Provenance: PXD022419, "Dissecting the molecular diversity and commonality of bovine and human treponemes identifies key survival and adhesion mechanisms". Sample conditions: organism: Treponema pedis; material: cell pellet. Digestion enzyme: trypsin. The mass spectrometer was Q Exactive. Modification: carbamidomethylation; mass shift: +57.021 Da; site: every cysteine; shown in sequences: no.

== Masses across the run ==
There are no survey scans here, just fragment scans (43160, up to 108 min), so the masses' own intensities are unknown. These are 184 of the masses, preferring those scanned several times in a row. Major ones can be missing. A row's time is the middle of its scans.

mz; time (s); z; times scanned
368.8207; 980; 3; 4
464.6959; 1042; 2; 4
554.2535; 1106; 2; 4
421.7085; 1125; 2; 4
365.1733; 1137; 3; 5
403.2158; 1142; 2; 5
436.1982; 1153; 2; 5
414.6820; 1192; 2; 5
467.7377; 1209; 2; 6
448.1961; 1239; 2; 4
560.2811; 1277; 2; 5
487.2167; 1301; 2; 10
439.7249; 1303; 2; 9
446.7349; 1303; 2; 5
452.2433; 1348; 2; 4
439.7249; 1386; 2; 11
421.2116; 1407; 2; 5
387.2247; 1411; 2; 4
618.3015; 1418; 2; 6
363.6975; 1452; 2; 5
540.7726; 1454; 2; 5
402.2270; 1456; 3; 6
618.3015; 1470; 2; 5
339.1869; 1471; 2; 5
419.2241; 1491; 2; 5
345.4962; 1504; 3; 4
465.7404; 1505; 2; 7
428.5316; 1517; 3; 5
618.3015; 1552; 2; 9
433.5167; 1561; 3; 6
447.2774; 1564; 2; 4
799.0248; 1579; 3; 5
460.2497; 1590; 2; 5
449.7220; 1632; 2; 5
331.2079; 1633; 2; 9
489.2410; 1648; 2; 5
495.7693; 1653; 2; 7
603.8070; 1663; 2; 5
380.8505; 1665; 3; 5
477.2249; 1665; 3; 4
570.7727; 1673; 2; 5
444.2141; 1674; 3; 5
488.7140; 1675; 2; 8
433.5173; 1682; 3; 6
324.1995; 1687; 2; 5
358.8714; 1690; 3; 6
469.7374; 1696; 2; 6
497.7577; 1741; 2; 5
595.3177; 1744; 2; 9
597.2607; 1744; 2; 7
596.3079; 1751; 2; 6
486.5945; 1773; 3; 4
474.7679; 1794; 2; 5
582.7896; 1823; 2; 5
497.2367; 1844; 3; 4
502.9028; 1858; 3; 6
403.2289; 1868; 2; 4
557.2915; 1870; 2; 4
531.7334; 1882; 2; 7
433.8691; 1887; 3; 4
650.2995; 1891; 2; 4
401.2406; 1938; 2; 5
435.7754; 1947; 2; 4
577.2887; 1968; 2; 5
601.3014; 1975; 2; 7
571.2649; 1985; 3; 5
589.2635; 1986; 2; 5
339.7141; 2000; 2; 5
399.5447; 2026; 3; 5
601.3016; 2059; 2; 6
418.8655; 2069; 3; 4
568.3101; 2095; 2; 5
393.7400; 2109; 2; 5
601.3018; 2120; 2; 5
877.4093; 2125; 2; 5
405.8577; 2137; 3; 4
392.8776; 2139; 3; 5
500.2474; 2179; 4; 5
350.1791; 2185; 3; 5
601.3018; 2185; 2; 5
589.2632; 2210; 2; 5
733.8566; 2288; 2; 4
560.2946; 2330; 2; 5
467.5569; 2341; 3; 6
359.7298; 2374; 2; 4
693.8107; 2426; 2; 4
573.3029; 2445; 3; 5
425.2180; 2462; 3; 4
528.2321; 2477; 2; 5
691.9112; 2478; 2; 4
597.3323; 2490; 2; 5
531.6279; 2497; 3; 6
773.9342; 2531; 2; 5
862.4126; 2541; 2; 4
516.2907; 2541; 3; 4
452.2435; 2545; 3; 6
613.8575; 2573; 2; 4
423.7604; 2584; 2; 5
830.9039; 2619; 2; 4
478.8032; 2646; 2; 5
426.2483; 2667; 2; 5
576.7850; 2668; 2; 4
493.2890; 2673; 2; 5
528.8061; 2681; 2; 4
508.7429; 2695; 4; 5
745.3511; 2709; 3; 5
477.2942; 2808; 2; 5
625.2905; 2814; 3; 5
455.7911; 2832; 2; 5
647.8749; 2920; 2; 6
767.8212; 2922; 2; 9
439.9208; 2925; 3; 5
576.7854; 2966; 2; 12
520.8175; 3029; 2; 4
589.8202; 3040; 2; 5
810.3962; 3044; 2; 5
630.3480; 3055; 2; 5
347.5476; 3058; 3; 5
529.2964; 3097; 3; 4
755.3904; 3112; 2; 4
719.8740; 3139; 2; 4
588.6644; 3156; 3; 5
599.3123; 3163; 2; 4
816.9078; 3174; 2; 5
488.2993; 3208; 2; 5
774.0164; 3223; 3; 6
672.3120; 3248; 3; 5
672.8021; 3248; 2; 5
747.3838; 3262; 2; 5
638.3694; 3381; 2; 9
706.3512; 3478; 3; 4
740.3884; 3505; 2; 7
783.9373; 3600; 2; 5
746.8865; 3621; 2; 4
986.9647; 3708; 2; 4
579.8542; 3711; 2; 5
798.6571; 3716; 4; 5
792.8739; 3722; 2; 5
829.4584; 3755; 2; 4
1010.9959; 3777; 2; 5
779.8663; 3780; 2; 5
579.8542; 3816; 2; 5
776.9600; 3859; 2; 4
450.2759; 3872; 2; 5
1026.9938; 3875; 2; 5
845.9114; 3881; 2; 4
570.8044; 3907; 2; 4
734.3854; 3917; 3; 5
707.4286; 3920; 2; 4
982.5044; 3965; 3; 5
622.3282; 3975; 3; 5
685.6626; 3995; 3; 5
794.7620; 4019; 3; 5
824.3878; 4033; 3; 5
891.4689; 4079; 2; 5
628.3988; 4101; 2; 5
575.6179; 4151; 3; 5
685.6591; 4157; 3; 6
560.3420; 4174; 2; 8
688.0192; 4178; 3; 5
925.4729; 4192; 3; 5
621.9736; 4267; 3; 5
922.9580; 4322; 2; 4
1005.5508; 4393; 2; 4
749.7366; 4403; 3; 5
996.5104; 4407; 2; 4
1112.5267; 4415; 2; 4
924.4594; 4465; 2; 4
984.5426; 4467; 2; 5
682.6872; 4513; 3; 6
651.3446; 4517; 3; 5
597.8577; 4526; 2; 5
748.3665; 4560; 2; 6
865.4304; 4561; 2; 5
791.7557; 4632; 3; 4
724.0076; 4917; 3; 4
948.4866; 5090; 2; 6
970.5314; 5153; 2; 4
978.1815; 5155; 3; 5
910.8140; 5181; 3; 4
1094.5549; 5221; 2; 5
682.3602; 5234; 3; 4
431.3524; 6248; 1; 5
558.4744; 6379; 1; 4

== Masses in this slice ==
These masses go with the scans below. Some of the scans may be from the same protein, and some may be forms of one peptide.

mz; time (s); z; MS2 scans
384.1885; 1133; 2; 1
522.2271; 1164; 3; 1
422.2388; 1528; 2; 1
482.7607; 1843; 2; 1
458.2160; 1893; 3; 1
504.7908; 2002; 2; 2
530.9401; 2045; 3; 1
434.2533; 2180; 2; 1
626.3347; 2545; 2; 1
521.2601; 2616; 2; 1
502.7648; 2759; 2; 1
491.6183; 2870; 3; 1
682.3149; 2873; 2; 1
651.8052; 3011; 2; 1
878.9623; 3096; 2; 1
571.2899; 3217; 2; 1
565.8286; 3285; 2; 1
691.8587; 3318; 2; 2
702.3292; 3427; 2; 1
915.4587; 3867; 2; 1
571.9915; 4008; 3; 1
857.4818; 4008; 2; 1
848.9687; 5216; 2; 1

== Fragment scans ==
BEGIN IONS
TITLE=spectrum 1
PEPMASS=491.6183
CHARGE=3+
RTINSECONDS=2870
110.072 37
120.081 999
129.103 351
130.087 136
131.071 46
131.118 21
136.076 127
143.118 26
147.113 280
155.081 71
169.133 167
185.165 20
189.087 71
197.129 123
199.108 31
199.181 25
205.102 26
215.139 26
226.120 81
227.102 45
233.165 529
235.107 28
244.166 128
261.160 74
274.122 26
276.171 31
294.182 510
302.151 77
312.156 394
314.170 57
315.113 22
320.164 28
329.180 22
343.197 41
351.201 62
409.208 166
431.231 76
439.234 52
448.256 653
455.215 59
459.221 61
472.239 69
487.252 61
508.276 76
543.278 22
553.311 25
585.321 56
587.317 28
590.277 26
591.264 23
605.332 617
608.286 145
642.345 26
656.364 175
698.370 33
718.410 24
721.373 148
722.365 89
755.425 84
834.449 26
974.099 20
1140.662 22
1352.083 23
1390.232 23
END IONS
Putative peptide: VDKEIAVIPVDFK
Certainty: 99%
From: Lipoprotein (TPE_1487, S5ZN13, Treponema pedis)
What each peak is: 120.081 [imm. F]; 129.103 [y1-H2O]; 130.087 [y1-NH3]; 147.113 [y1]; 169.133 [internal PV-CO]; 197.129 [internal PV]; 276.171 [y2-H2O]; 294.182 [y2]; 312.156 [internal PVD]; 314.170 [internal EIA]; 343.197 [b3]; 351.201 [y6-NH3++]; 409.208 [y3]; 455.215 [b4-NH3]; 459.221 [internal PVDF]; 472.239 [b4]; 508.276 [y4]; 585.321 [b5]; 587.317 [y5-H2O]; 605.332 [y5]; 656.364 [b6]; 718.410 [y6]; 755.425 [b7]
Apparently also in the isolation window: FIICPGFK (2+), giving 261.160 [b2]; 448.256 [y4]; 608.286 [y5]; 721.373 [y6]; 834.449 [y7]

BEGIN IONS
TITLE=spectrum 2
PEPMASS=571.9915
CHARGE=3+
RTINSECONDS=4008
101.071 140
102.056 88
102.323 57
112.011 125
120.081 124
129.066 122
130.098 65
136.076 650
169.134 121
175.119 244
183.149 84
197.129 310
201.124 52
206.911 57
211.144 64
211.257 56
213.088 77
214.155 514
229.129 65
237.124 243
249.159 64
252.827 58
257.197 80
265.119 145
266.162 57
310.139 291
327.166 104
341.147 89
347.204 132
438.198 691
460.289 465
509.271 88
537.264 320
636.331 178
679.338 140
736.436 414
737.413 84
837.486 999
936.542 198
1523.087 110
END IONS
Putative peptide: QIPPDQVVTYILTAR
Certainty: 99%
From: Lipoprotein (TPE_1487, S5ZN13, Treponema pedis)
What each peak is: 101.071 [a1]; 136.076 [imm. Y]; 175.119 [y1]; 183.149 [internal IP-CO]; 201.124 [internal VT]; 211.144 [internal IP]; 213.088 [internal PD]; 214.155 [a2]; 229.129 [y2-NH3]; 237.124 [internal TY-CO]; 265.119 [internal TY]; 310.139 [internal PPD]; 341.147 [internal PDQ]; 347.204 [y3]; 438.198 [internal PPDQ]; 460.289 [y4]; 537.264 [internal PPDQV]; 679.338 [b6]; 736.436 [y6]; 837.486 [y7]; 936.542 [y8]

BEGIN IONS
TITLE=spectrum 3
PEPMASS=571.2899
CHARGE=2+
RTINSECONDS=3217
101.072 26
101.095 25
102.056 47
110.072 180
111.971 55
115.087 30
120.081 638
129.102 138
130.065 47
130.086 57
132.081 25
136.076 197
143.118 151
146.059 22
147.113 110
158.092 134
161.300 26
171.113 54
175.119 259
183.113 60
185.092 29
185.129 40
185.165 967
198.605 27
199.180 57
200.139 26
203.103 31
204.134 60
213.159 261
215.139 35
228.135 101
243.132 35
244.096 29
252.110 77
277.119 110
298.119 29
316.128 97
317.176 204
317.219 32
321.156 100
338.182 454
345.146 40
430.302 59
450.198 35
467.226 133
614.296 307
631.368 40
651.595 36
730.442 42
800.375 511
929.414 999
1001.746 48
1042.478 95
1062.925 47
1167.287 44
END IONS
Putative peptide: VIEWFEYR
Certainty: 99%
From: Lipoprotein (TPE_1487, S5ZN13, Treponema pedis)
What each peak is: 102.056 [imm. E]; 120.081 [imm. F]; 136.076 [imm. Y]; 158.092 [y1-NH3]; 175.119 [y1]; 185.165 [a2]; 213.159 [b2]; 215.139 [internal IE-CO]; 243.132 [internal IE]; 277.119 [internal FE]; 298.119 [internal EW-H2O]; 316.128 [internal EW]; 321.156 [y2-NH3]; 338.182 [y2]; 450.198 [y3-NH3]; 467.226 [y3]; 614.296 [y4]; 800.375 [y5]; 929.414 [y6]

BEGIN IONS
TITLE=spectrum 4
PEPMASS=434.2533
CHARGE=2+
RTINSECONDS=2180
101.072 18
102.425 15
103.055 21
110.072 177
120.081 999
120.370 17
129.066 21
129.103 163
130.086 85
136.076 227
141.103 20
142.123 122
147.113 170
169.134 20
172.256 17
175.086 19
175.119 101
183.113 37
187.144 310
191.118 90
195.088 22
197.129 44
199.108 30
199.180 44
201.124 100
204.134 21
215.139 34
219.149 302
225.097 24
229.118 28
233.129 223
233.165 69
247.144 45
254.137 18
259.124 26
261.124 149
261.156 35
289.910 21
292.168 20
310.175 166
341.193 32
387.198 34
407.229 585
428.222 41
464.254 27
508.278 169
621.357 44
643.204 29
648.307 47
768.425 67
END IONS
Putative peptide: VFITPYK
Certainty: 99%
From: RNB-like protein (TPE_1949, S6A0Y4, Treponema pedis)
What each peak is: 120.081 [imm. F]; 129.103 [y1-H2O]; 130.086 [y1-NH3]; 136.076 [imm. Y]; 147.113 [y1]; 187.144 [internal IT-CO]; 197.129 [internal IT-H2O]; 199.108 [internal TP]; 215.139 [internal IT]; 219.149 [a2]; 233.129 [internal PY-CO]; 247.144 [b2]; 261.124 [internal PY]; 310.175 [y2]; 407.229 [y3]; 508.278 [y4]; 621.357 [y5]; 768.425 [y6]

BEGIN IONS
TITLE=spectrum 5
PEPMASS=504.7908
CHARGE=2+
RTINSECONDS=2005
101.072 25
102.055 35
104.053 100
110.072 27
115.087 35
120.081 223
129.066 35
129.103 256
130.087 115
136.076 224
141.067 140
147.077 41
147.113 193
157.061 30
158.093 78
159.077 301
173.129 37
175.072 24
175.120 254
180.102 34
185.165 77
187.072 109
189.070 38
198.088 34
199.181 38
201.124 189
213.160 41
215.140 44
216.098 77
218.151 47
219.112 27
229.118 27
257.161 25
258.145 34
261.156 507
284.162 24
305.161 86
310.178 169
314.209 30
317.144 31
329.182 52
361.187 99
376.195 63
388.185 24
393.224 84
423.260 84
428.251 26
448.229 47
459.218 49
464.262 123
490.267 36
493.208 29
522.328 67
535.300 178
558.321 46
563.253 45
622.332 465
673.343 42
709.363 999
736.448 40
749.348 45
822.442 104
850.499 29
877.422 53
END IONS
Putative peptide: SANTIVLYK
Certainty: 99%
From: RNB-like protein (TPE_1949, S6A0Y4, Treponema pedis)
What each peak is: 129.103 [y1-H2O]; 130.087 [y1-NH3]; 136.076 [imm. Y]; 141.067 [b2-H2O]; 147.113 [y1]; 159.077 [b2]; 310.178 [y2]; 314.209 [internal TIV]; 329.182 [internal NTI]; 423.260 [y3]; 428.251 [internal NTIV]; 522.328 [y4]; 736.448 [y6]; 850.499 [y7]
Apparently also in the isolation window: ADISSAAAFR (2+), giving 175.120 [y1]; 187.072 [b2]; 393.224 [y3]; 464.262 [y4]; 535.300 [y5]; 622.332 [y6]; 709.363 [y7]; 822.442 [y8]

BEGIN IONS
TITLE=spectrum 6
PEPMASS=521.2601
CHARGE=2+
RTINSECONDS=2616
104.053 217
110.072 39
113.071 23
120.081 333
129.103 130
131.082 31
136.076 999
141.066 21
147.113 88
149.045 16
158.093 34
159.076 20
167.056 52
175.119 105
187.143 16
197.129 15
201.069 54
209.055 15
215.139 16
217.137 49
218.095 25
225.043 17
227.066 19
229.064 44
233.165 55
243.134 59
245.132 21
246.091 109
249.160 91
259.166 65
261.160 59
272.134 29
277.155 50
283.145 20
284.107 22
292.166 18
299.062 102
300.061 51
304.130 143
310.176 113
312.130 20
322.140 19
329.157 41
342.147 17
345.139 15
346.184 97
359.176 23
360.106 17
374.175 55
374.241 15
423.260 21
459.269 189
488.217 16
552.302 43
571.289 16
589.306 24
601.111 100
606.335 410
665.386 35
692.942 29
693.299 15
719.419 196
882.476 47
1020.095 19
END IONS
Putative peptide: MNMIEIYK
Certainty: 99%
From: Lipoprotein (TPE_1487, S5ZN13, Treponema pedis)
What each peak is: 104.053 [imm. M]; 129.103 [y1-H2O]; 136.076 [imm. Y]; 147.113 [y1]; 218.095 [a2]; 229.064 [b2-NH3]; 246.091 [b2]; 292.166 [y2-H2O]; 310.176 [y2]; 359.176 [internal NMI]; 360.106 [b3-NH3]; 374.175 [internal MIE]; 423.260 [y3]; 488.217 [internal NMIE]; 552.302 [y4]; 665.386 [y5]
Apparently also in the isolation window: GTYLFIGNR (2+), giving 159.076 [b2]; 175.119 [y1]; 322.140 [b3]; 346.184 [y3]; 459.269 [y4]; 606.335 [y5]; 719.419 [y6]

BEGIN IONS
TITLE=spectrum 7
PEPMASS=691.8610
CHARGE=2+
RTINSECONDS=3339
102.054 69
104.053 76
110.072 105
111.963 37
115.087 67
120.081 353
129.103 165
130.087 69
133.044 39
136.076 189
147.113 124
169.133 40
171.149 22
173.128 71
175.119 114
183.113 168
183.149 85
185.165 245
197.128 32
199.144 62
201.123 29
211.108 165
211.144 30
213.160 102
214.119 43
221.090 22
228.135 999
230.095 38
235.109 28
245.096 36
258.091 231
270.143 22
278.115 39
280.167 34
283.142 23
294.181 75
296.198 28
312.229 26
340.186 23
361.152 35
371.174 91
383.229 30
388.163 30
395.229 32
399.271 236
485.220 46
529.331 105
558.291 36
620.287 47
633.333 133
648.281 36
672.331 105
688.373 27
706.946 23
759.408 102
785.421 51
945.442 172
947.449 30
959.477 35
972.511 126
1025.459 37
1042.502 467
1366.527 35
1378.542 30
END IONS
Putative peptide: LNLPCINYTFK
Certainty: 99%
From: a variant or close relative of Cytidylate kinase (cmk, A0A0B7GWB0, Treponema phagedenis)
What each peak is: 120.081 [imm. F]; 129.103 [y1-H2O]; 130.087 [y1-NH3]; 133.044 [imm. C(cam)]; 136.076 [imm. Y]; 147.113 [y1]; 183.149 [internal LP-CO]; 211.108 [b2-NH3]; 211.144 [internal LP]; 228.135 [b2]; 230.095 [internal PC-CO]; 258.091 [internal PC]; 278.115 [internal NY]; 294.181 [y2]; 371.174 [internal LPC]; 388.163 [internal CIN]; 395.229 [y3]; 485.220 [internal NLPC]; 558.291 [y4]; 648.281 [internal PCINY]; 672.331 [y5]; 785.421 [y6]; 945.442 [y7]; 1042.502 [y8]

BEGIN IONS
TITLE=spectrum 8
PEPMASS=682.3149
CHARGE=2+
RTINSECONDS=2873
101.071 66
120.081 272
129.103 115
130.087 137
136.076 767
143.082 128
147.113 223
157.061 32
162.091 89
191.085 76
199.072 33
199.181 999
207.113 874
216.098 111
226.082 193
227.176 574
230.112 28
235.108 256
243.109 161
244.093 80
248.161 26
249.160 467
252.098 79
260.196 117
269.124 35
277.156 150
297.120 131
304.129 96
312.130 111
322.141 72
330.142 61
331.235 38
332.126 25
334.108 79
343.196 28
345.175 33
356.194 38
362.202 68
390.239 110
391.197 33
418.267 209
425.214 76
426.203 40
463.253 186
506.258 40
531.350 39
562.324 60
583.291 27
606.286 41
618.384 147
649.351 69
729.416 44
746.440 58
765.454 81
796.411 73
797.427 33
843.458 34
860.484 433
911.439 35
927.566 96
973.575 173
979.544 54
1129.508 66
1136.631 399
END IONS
Putative peptide: SFSMDFSVTNTK
Certainty: 99%
From: Lipoprotein (TPE_1487, S5ZN13, Treponema pedis)
What each peak is: 120.081 [imm. F]; 129.103 [y1-H2O]; 130.087 [y1-NH3]; 147.113 [y1]; 207.113 [a2]; 235.108 [b2]; 248.161 [y2]; 304.129 [b3-H2O]; 322.141 [b3]; 334.108 [internal SMD]; 345.175 [y3-NH3]; 362.202 [y3]; 463.253 [y4]; 562.324 [y5]; 649.351 [y6]; 796.411 [y7]; 911.439 [y8]; 1129.508 [y10]

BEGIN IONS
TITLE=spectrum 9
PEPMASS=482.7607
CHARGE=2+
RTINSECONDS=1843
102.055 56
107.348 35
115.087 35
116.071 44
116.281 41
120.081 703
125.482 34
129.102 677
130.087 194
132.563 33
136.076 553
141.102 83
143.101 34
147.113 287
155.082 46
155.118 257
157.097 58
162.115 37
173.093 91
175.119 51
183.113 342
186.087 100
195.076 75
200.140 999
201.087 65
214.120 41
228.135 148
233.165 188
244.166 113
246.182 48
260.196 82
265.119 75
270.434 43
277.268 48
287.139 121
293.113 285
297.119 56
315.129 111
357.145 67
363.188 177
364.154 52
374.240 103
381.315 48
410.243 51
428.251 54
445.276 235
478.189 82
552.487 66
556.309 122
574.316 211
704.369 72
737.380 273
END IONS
Putative peptide: NLYEANLK
Certainty: 98%
From: a variant or close relative of Cytidylate kinase (cmk, A0A0B7GWB0, Treponema phagedenis)
What each peak is: 102.055 [imm. E]; 129.102 [y1-H2O]; 130.087 [y1-NH3]; 136.076 [imm. Y]; 147.113 [y1]; 173.093 [internal EA-CO]; 186.087 [internal AN]; 200.140 [a2]; 201.087 [internal EA]; 228.135 [b2]; 260.196 [y2]; 265.119 [internal YE-CO]; 293.113 [internal YE]; 297.119 [internal EAN-H2O]; 315.129 [internal EAN]; 374.240 [y3]; 428.251 [y4-NH3]; 445.276 [y4]; 478.189 [internal YEAN]; 556.309 [y5-H2O]; 574.316 [y5]; 737.380 [y6]

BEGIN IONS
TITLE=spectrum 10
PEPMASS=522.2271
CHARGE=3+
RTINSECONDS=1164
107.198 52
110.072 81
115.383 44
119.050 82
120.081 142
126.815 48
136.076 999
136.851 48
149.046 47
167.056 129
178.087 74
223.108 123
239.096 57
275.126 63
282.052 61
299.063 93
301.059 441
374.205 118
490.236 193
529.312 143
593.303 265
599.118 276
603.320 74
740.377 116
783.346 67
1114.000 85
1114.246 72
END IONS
Putative peptide: YSDNSEEHINSNR
Certainty: 90%
From: Lipoprotein (TPE_1487, S5ZN13, Treponema pedis)
What each peak is: 110.072 [imm. H]; 136.076 [imm. Y]; 223.108 [a2]; 490.236 [y4]; 603.320 [y5]; 740.377 [y6]

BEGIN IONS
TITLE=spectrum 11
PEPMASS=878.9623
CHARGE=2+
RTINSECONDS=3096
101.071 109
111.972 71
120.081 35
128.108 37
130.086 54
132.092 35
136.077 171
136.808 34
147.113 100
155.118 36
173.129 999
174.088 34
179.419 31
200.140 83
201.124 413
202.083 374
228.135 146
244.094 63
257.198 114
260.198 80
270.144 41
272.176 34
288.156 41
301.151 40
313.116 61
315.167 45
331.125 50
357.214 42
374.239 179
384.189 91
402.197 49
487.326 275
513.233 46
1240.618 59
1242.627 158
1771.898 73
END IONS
Putative peptide: TVSNINESYYVLNLK
Certainty: 99%
From: PDZ domain-containing protein (TPE_1004, S5ZTN6, Treponema pedis)
What each peak is: 130.086 [y1-NH3]; 136.077 [imm. Y]; 147.113 [y1]; 173.129 [a2]; 174.088 [internal SN-CO]; 200.140 [internal NI-CO]; 201.124 [b2]; 202.083 [internal SN]; 228.135 [internal NI]; 244.094 [internal NE]; 260.198 [y2]; 270.144 [b3-H2O]; 288.156 [b3]; 301.151 [internal VSN]; 313.116 [internal NES-H2O]; 315.167 [internal SNI]; 331.125 [internal NES]; 357.214 [y3-NH3]; 374.239 [y3]; 384.189 [b4-H2O]; 402.197 [b4]; 487.326 [y4]; 513.233 [internal SYYV]; 1242.627 [y10]

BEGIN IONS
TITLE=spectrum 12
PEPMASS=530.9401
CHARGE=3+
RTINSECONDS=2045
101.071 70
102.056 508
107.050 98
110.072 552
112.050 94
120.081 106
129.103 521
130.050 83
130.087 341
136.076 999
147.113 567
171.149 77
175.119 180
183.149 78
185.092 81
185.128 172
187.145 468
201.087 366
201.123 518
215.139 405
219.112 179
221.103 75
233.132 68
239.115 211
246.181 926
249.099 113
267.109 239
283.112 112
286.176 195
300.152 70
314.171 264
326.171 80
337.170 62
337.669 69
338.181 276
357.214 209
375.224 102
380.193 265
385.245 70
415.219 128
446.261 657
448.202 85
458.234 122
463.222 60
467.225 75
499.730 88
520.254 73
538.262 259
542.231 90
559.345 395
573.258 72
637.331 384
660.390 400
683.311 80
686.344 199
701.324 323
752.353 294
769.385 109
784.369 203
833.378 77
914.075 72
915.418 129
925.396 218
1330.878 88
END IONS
Putative peptide: IEHTGYTETLAEVK
Certainty: 99%
From: Lipoprotein (TPE_1487, S5ZN13, Treponema pedis)
What each peak is: 102.056 [imm. E]; 110.072 [imm. H]; 129.103 [y1-H2O]; 130.087 [y1-NH3]; 136.076 [imm. Y]; 147.113 [y1]; 185.128 [internal LA]; 201.087 [internal AE]; 215.139 [a2]; 221.103 [internal HT-H2O]; 239.115 [internal HT]; 246.181 [y2]; 249.099 [internal EH-H2O]; 267.109 [internal EH]; 286.176 [internal TLA]; 314.171 [internal LAE]; 357.214 [y3-H2O]; 375.224 [y3]; 380.193 [b3]; 415.219 [internal ETLA]; 446.261 [y4]; 520.254 [b5-H2O]; 538.262 [b5]; 559.345 [y5]; 660.390 [y6]; 683.311 [b6-H2O]; 701.324 [b6]; 784.369 [b7-H2O]
Apparently also in the isolation window: M(+15.99)YDGIEYR (2+), giving 175.119 [y1]; 338.181 [y2]; 467.225 [y3]; 637.331 [y5]; 752.353 [y6]; 915.418 [y7]

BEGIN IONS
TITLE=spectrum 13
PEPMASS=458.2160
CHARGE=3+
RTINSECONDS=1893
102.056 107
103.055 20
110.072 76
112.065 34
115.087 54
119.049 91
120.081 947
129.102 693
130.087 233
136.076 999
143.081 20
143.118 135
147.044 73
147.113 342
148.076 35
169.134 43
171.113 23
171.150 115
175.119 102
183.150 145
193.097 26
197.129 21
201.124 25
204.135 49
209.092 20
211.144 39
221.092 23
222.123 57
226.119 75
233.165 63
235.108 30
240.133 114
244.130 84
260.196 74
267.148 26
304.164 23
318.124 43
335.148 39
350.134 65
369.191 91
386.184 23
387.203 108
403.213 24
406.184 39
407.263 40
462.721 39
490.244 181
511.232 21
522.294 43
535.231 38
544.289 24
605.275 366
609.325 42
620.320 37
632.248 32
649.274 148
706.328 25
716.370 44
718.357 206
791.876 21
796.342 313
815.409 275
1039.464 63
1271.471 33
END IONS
Putative peptide: YGIDKFNEACR
Certainty: 99%
From: Isoleucine--tRNA ligase (ileS, A0A0B7GSV4, Treponema phagedenis)
What each peak is: 102.056 [imm. E]; 120.081 [imm. F]; 136.076 [imm. Y]; 175.119 [y1]; 193.097 [a2]; 221.092 [b2]; 318.124 [y2-NH3]; 335.148 [y2]; 406.184 [y3]; 462.721 [y7++]; 511.232 [b9-NH3++]; 535.231 [y4]; 632.248 [y5-NH3]; 649.274 [y5]; 796.342 [y6]; 1039.464 [y8]
Apparently also in the isolation window: VPLDSPMR (2+), giving 197.129 [b2]; 403.213 [y3]; 490.244 [y4]; 605.275 [y5]; 609.325 [b6]; 718.357 [y6]; 815.409 [y7]

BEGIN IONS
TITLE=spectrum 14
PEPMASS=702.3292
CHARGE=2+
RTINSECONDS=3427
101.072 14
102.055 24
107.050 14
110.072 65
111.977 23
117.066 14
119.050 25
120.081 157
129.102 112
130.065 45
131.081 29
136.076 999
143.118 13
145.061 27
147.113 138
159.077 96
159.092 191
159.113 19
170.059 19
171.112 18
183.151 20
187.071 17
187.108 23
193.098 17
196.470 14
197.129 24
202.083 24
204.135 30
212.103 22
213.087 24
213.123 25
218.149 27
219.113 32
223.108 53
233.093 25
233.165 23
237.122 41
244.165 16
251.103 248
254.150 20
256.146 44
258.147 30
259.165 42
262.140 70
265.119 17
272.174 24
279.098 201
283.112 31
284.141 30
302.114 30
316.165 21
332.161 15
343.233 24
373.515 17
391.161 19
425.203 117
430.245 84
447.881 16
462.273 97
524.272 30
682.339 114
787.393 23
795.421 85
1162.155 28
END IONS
Putative peptide: GSYDWISAVYDK
Certainty: 99%
From: DNA polymerase III (TPE_2215, S6A8Z5, Treponema pedis)
What each peak is: 117.066 [a2]; 129.102 [y1-H2O]; 131.081 [internal SA-CO]; 136.076 [imm. Y]; 143.118 [internal AV-CO]; 145.061 [b2]; 147.113 [y1]; 159.077 [internal SA]; 159.092 [imm. W]; 171.112 [internal AV]; 223.108 [internal SY-CO]; 233.093 [internal SY-H2O]; 251.103 [internal SY]; 258.147 [internal SAV]; 262.140 [y2]; 279.098 [internal YD]; 302.114 [internal DW]; 425.203 [y3]; 524.272 [y4]; 682.339 [y6]; 795.421 [y7]

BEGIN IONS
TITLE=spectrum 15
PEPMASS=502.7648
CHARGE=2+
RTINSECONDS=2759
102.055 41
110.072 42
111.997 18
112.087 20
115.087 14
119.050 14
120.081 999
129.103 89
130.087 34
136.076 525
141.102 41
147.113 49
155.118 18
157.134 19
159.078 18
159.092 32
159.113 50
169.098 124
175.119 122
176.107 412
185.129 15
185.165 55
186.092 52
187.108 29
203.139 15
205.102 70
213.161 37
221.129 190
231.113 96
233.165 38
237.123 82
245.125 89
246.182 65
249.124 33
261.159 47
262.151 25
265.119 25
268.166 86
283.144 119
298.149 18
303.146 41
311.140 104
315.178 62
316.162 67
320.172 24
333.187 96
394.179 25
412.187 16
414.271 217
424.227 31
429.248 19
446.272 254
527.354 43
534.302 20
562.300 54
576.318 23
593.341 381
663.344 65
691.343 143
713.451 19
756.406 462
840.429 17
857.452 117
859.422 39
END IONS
Putative peptide: FTYFLASR
Certainty: 99%
From: Lipoprotein (TPE_1487, S5ZN13, Treponema pedis)
What each peak is: 112.087 [imm. R-NH3]; 120.081 [imm. F]; 136.076 [imm. Y]; 157.134 [internal LA-CO]; 159.078 [internal AS]; 175.119 [y1]; 185.129 [internal LA]; 221.129 [a2]; 231.113 [b2-H2O]; 233.165 [internal FL-CO]; 237.123 [internal TY-CO]; 245.125 [y2-NH3]; 249.124 [b2]; 261.159 [internal FL]; 262.151 [y2]; 265.119 [internal TY]; 283.144 [internal YF-CO]; 311.140 [internal YF]; 315.178 [y3-H2O]; 316.162 [y3-NH3]; 333.187 [y3]; 394.179 [b3-H2O]; 412.187 [b3]; 429.248 [y4-NH3]; 446.272 [y4]; 576.318 [y5-NH3]; 593.341 [y5]; 756.406 [y6]; 840.429 [y7-NH3]; 857.452 [y7]

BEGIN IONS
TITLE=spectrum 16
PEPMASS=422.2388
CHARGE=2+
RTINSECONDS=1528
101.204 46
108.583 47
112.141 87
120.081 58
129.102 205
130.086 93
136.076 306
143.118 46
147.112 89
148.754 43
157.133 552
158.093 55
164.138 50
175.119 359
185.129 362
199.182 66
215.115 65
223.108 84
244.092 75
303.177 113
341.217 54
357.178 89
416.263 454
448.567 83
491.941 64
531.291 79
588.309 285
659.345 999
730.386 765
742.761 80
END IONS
Putative peptide: IAAGDIAGR
Certainty: 99%
From: RNB-like protein (TPE_1949, S6A0Y4, Treponema pedis)
What each peak is: 157.133 [a2]; 158.093 [y1-NH3]; 175.119 [y1]; 185.129 [b2]; 215.115 [y2-NH3]; 244.092 [internal AGD]; 303.177 [y3]; 357.178 [internal AGDI]; 416.263 [y4]; 531.291 [y5]; 588.309 [y6]; 659.345 [y7]; 730.386 [y8]

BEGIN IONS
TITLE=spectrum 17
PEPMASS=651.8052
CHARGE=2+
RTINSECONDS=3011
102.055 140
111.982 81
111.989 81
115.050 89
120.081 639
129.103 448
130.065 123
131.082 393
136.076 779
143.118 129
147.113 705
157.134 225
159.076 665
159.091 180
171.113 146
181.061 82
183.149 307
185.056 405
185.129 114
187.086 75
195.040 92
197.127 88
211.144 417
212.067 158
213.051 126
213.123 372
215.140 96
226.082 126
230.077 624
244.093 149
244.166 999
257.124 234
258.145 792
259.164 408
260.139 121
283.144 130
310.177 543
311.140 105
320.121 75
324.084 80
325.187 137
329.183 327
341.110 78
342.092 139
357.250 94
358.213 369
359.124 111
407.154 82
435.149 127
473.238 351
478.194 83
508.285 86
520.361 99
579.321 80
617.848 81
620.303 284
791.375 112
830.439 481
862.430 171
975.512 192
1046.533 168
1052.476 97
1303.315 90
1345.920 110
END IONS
Putative peptide: DNENPLFYYK
Certainty: 99%
From: PDZ domain-containing protein (TPE_1004, S5ZTN6, Treponema pedis)
What each peak is: 102.055 [imm. E]; 120.081 [imm. F]; 129.103 [y1-H2O]; 136.076 [imm. Y]; 147.113 [y1]; 212.067 [b2-H2O]; 213.051 [b2-NH3]; 230.077 [b2]; 310.177 [y2]; 325.187 [internal NPL]; 341.110 [b3-H2O]; 342.092 [b3-NH3]; 358.213 [internal PLF]; 359.124 [b3]; 473.238 [y3]; 620.303 [y4]; 830.439 [y6]
Apparently also in the isolation window: SAVALADDGFLPK (2+), giving 159.076 [b2]; 244.166 [y2]; 258.145 [b3]; 329.183 [b4]; 357.250 [y3]; 862.430 [y8]; 975.512 [y9]

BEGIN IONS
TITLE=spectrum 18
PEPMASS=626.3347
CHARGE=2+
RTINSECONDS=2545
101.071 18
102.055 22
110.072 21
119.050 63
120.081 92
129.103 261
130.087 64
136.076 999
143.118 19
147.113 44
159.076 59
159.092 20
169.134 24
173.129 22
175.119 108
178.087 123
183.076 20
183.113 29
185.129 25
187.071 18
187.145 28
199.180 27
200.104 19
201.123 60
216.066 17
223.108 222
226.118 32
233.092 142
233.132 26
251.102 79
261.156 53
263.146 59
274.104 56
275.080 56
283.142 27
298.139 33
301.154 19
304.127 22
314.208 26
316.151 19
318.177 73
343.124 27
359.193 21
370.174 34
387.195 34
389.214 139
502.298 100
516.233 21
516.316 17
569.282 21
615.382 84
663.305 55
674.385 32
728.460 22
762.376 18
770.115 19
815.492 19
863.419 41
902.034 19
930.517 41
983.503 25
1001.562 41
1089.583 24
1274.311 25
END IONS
Putative peptide: YSADSLILAGNK
Certainty: 99%
From: PDZ domain-containing protein (TPE_1004, S5ZTN6, Treponema pedis)
What each peak is: 129.103 [y1-H2O]; 130.087 [y1-NH3]; 136.076 [imm. Y]; 147.113 [y1]; 159.076 [internal SA]; 173.129 [internal SL-CO]; 183.113 [internal SL-H2O]; 185.129 [internal LA]; 187.071 [internal AD]; 201.123 [internal SL]; 223.108 [a2]; 233.092 [b2-H2O]; 251.102 [b2]; 261.156 [y2]; 274.104 [internal SAD]; 298.139 [internal DSL-H2O]; 301.154 [y3-NH3]; 304.127 [b3-H2O]; 314.208 [internal SLI]; 316.151 [internal DSL]; 318.177 [y3]; 389.214 [y4]; 502.298 [y5]; 615.382 [y6]; 728.460 [y7]; 815.492 [y8]; 930.517 [y9]; 1001.562 [y10]
Apparently also in the isolation window: NCLTVFEPDR (2+), giving 175.119 [y1]; 275.080 [b2]; 387.195 [y3]; 663.305 [y5]; 762.376 [y6]; 863.419 [y7]

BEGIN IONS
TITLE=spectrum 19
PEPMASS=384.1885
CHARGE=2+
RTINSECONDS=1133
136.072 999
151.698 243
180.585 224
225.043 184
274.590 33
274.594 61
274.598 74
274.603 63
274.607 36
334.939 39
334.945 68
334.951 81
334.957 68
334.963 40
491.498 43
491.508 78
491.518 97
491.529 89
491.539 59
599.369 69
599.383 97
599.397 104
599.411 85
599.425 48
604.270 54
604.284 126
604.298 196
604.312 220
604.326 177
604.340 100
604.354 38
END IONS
Putative peptide: YSDAGVR
Certainty: 40%
From: a variant or close relative of Isoleucine--tRNA ligase (ileS, A0A0B7GSV4, Treponema phagedenis), if the peptide is right
What each peak is: 604.312 [y6]

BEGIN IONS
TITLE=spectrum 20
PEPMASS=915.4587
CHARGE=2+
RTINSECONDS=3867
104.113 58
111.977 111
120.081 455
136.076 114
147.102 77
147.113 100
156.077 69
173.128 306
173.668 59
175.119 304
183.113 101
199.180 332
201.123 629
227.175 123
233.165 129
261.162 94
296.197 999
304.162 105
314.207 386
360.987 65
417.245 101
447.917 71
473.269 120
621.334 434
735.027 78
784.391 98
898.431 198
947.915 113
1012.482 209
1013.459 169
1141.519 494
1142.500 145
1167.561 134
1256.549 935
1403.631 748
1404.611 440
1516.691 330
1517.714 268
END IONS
Putative peptide: ISILFDENNYGFIER
Certainty: 99%
From: PDZ domain-containing protein (TPE_1004, S5ZTN6, Treponema pedis)
What each peak is: 120.081 [imm. F]; 136.076 [imm. Y]; 173.128 [a2]; 175.119 [y1]; 183.113 [b2-H2O]; 199.180 [internal IL-CO]; 201.123 [b2]; 227.175 [internal IL]; 296.197 [b3-H2O]; 304.162 [y2]; 314.207 [b3]; 417.245 [y3]; 621.334 [y5]; 784.391 [y6]; 898.431 [y7]; 1012.482 [y8]; 1141.519 [y9]; 1256.549 [y10]; 1403.631 [y11]; 1516.691 [y12]

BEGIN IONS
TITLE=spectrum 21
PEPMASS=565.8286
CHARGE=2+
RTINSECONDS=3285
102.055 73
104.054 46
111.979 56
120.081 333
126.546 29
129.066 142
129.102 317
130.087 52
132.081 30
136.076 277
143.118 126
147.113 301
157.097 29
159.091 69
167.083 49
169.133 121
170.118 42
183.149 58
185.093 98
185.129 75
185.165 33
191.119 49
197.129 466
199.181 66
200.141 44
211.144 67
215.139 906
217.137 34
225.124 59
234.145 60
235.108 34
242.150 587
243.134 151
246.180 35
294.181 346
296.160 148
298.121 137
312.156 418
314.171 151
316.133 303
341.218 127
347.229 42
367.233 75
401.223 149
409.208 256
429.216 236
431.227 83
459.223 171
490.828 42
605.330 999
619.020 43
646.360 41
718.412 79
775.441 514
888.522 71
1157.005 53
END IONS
Compared with scan 1, this peptide measures about 342.19 Da lighter. The peaks in common include that scan's y1, y2, y3, y5 and y6. Moved by the same mass: scan 1's b5 to 243.134 (b2 here), b6 to 314.171 (b3 here).
Putative peptide: EIAVIPVDFK
Certainty: 99%
From: Lipoprotein (TPE_1487, S5ZN13, Treponema pedis)
What each peak is: 102.055 [a1]; 120.081 [imm. F]; 129.102 [y1-H2O]; 130.087 [y1-NH3]; 147.113 [y1]; 169.133 [internal PV-CO]; 183.149 [internal IP-CO]; 185.129 [internal IA]; 197.129 [internal PV]; 211.144 [internal IP]; 215.139 [a2]; 225.124 [b2-H2O]; 243.134 [b2]; 294.181 [y2]; 296.160 [b3-H2O]; 312.156 [internal PVD]; 314.171 [b3]; 409.208 [y3]; 459.223 [internal PVDF]; 605.330 [y5]; 718.412 [y6]; 888.522 [y8]

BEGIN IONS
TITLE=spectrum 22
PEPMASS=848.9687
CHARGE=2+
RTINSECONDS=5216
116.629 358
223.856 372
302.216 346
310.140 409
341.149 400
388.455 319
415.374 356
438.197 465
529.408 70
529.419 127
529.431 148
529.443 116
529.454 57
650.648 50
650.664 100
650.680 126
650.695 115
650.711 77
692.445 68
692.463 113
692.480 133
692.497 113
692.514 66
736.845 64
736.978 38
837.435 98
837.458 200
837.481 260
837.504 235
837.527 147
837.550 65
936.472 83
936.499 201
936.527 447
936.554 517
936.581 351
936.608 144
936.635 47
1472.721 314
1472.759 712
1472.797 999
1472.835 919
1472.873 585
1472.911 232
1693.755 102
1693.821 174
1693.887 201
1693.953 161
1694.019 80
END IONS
Putative peptide: (-17.03)-QIPPDQVVTYILTAR
Certainty: 60%
From: Lipoprotein (TPE_1487, S5ZN13, Treponema pedis), if the peptide is right
What each peak is: 837.481 [y7]; 936.554 [y8]; 1472.797 [y13]

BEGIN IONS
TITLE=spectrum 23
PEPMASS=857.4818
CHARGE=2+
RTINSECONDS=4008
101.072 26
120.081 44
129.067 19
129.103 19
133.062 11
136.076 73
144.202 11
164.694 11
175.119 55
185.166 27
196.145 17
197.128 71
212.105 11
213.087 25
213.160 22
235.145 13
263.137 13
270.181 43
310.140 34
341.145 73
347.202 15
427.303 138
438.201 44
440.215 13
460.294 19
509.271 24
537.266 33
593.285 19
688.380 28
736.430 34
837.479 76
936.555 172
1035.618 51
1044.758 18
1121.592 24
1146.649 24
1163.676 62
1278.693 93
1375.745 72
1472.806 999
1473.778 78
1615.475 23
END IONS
Same neutral mass as scan 2, in a different charge state and at about the same time. The peaks in common include that scan's y1, y3, y4, y6, y7 and y8.
Putative peptide: QIPPDQVVTYILTAR
Certainty: 99%
From: Lipoprotein (TPE_1487, S5ZN13, Treponema pedis)
What each peak is: 101.072 [a1]; 136.076 [imm. Y]; 175.119 [y1]; 213.087 [internal PD]; 310.140 [internal PPD]; 341.145 [internal PDQ]; 347.202 [y3]; 440.215 [internal PDQV]; 460.294 [y4]; 537.266 [internal PPDQV]; 688.380 [y12++]; 736.430 [y6]; 837.479 [y7]; 936.555 [y8]; 1035.618 [y9]; 1146.649 [y10-NH3]; 1163.676 [y10]; 1278.693 [y11]; 1375.745 [y12]; 1472.806 [y13]

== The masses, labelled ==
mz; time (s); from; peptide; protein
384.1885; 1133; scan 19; YSDAGVR (only a guess); a variant or close relative of ileS, if the peptide is right
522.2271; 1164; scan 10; YSDNSEEHINSNR; Lipoprotein (S5ZN13)
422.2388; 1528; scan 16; IAAGDIAGR; RNB-like protein (S6A0Y4)
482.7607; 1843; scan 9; NLYEANLK; a variant or close relative of cmk
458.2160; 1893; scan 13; YGIDKFNEACR; ileS
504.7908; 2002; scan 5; SANTIVLYK; RNB-like protein (S6A0Y4)
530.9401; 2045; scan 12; IEHTGYTETLAEVK; Lipoprotein (S5ZN13)
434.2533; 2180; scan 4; VFITPYK; RNB-like protein (S6A0Y4)
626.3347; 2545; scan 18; YSADSLILAGNK; PDZ domain-containing protein (S5ZTN6)
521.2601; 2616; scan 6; MNMIEIYK; Lipoprotein (S5ZN13)
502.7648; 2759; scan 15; FTYFLASR; Lipoprotein (S5ZN13)
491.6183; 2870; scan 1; VDKEIAVIPVDFK; Lipoprotein (S5ZN13)
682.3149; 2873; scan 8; SFSMDFSVTNTK; Lipoprotein (S5ZN13)
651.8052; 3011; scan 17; DNENPLFYYK; PDZ domain-containing protein (S5ZTN6)
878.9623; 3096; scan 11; TVSNINESYYVLNLK; PDZ domain-containing protein (S5ZTN6)
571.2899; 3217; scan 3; VIEWFEYR; Lipoprotein (S5ZN13)
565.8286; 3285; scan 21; EIAVIPVDFK; Lipoprotein (S5ZN13)
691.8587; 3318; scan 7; LNLPCINYTFK; a variant or close relative of cmk
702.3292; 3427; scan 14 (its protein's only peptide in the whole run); GSYDWISAVYDK; DNA polymerase III (S6A8Z5) (rests on one peptide)
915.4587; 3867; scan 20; ISILFDENNYGFIER; PDZ domain-containing protein (S5ZTN6)
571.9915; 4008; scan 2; QIPPDQVVTYILTAR; Lipoprotein (S5ZN13)
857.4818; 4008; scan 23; QIPPDQVVTYILTAR; Lipoprotein (S5ZN13)
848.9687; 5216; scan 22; (-17.03)-QIPPDQVVTYILTAR (uncertain); Lipoprotein (S5ZN13), if the peptide is right

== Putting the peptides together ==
- Scans 1, 2, 3, 6, 8, 10, 12, 15, 21 and 23: 9 peptides of Lipoprotein (TPE_1487, S5ZN13, Treponema pedis). These scans cover residues 75-86, 150-162, 193-207, 244-251, 259-293 and 301-308 of its 325 residues. Scan 22 may belong here too.
- Scans 4, 5 and 16: 3 peptides of RNB-like protein (TPE_1949, S6A0Y4, Treponema pedis). These scans cover residues 2-10, 407-413 and 529-537 of its 619 residues.
- Scans 7 and 9: 2 peptides of Cytidylate kinase (cmk, A0A0B7GWB0, Treponema phagedenis) or of its close relatives.
- Scans 11, 17, 18 and 20: 4 peptides of PDZ domain-containing protein (TPE_1004, S5ZTN6, Treponema pedis). These scans cover residues 98-112, 118-129, 302-311 and 333-347 of its 411 residues.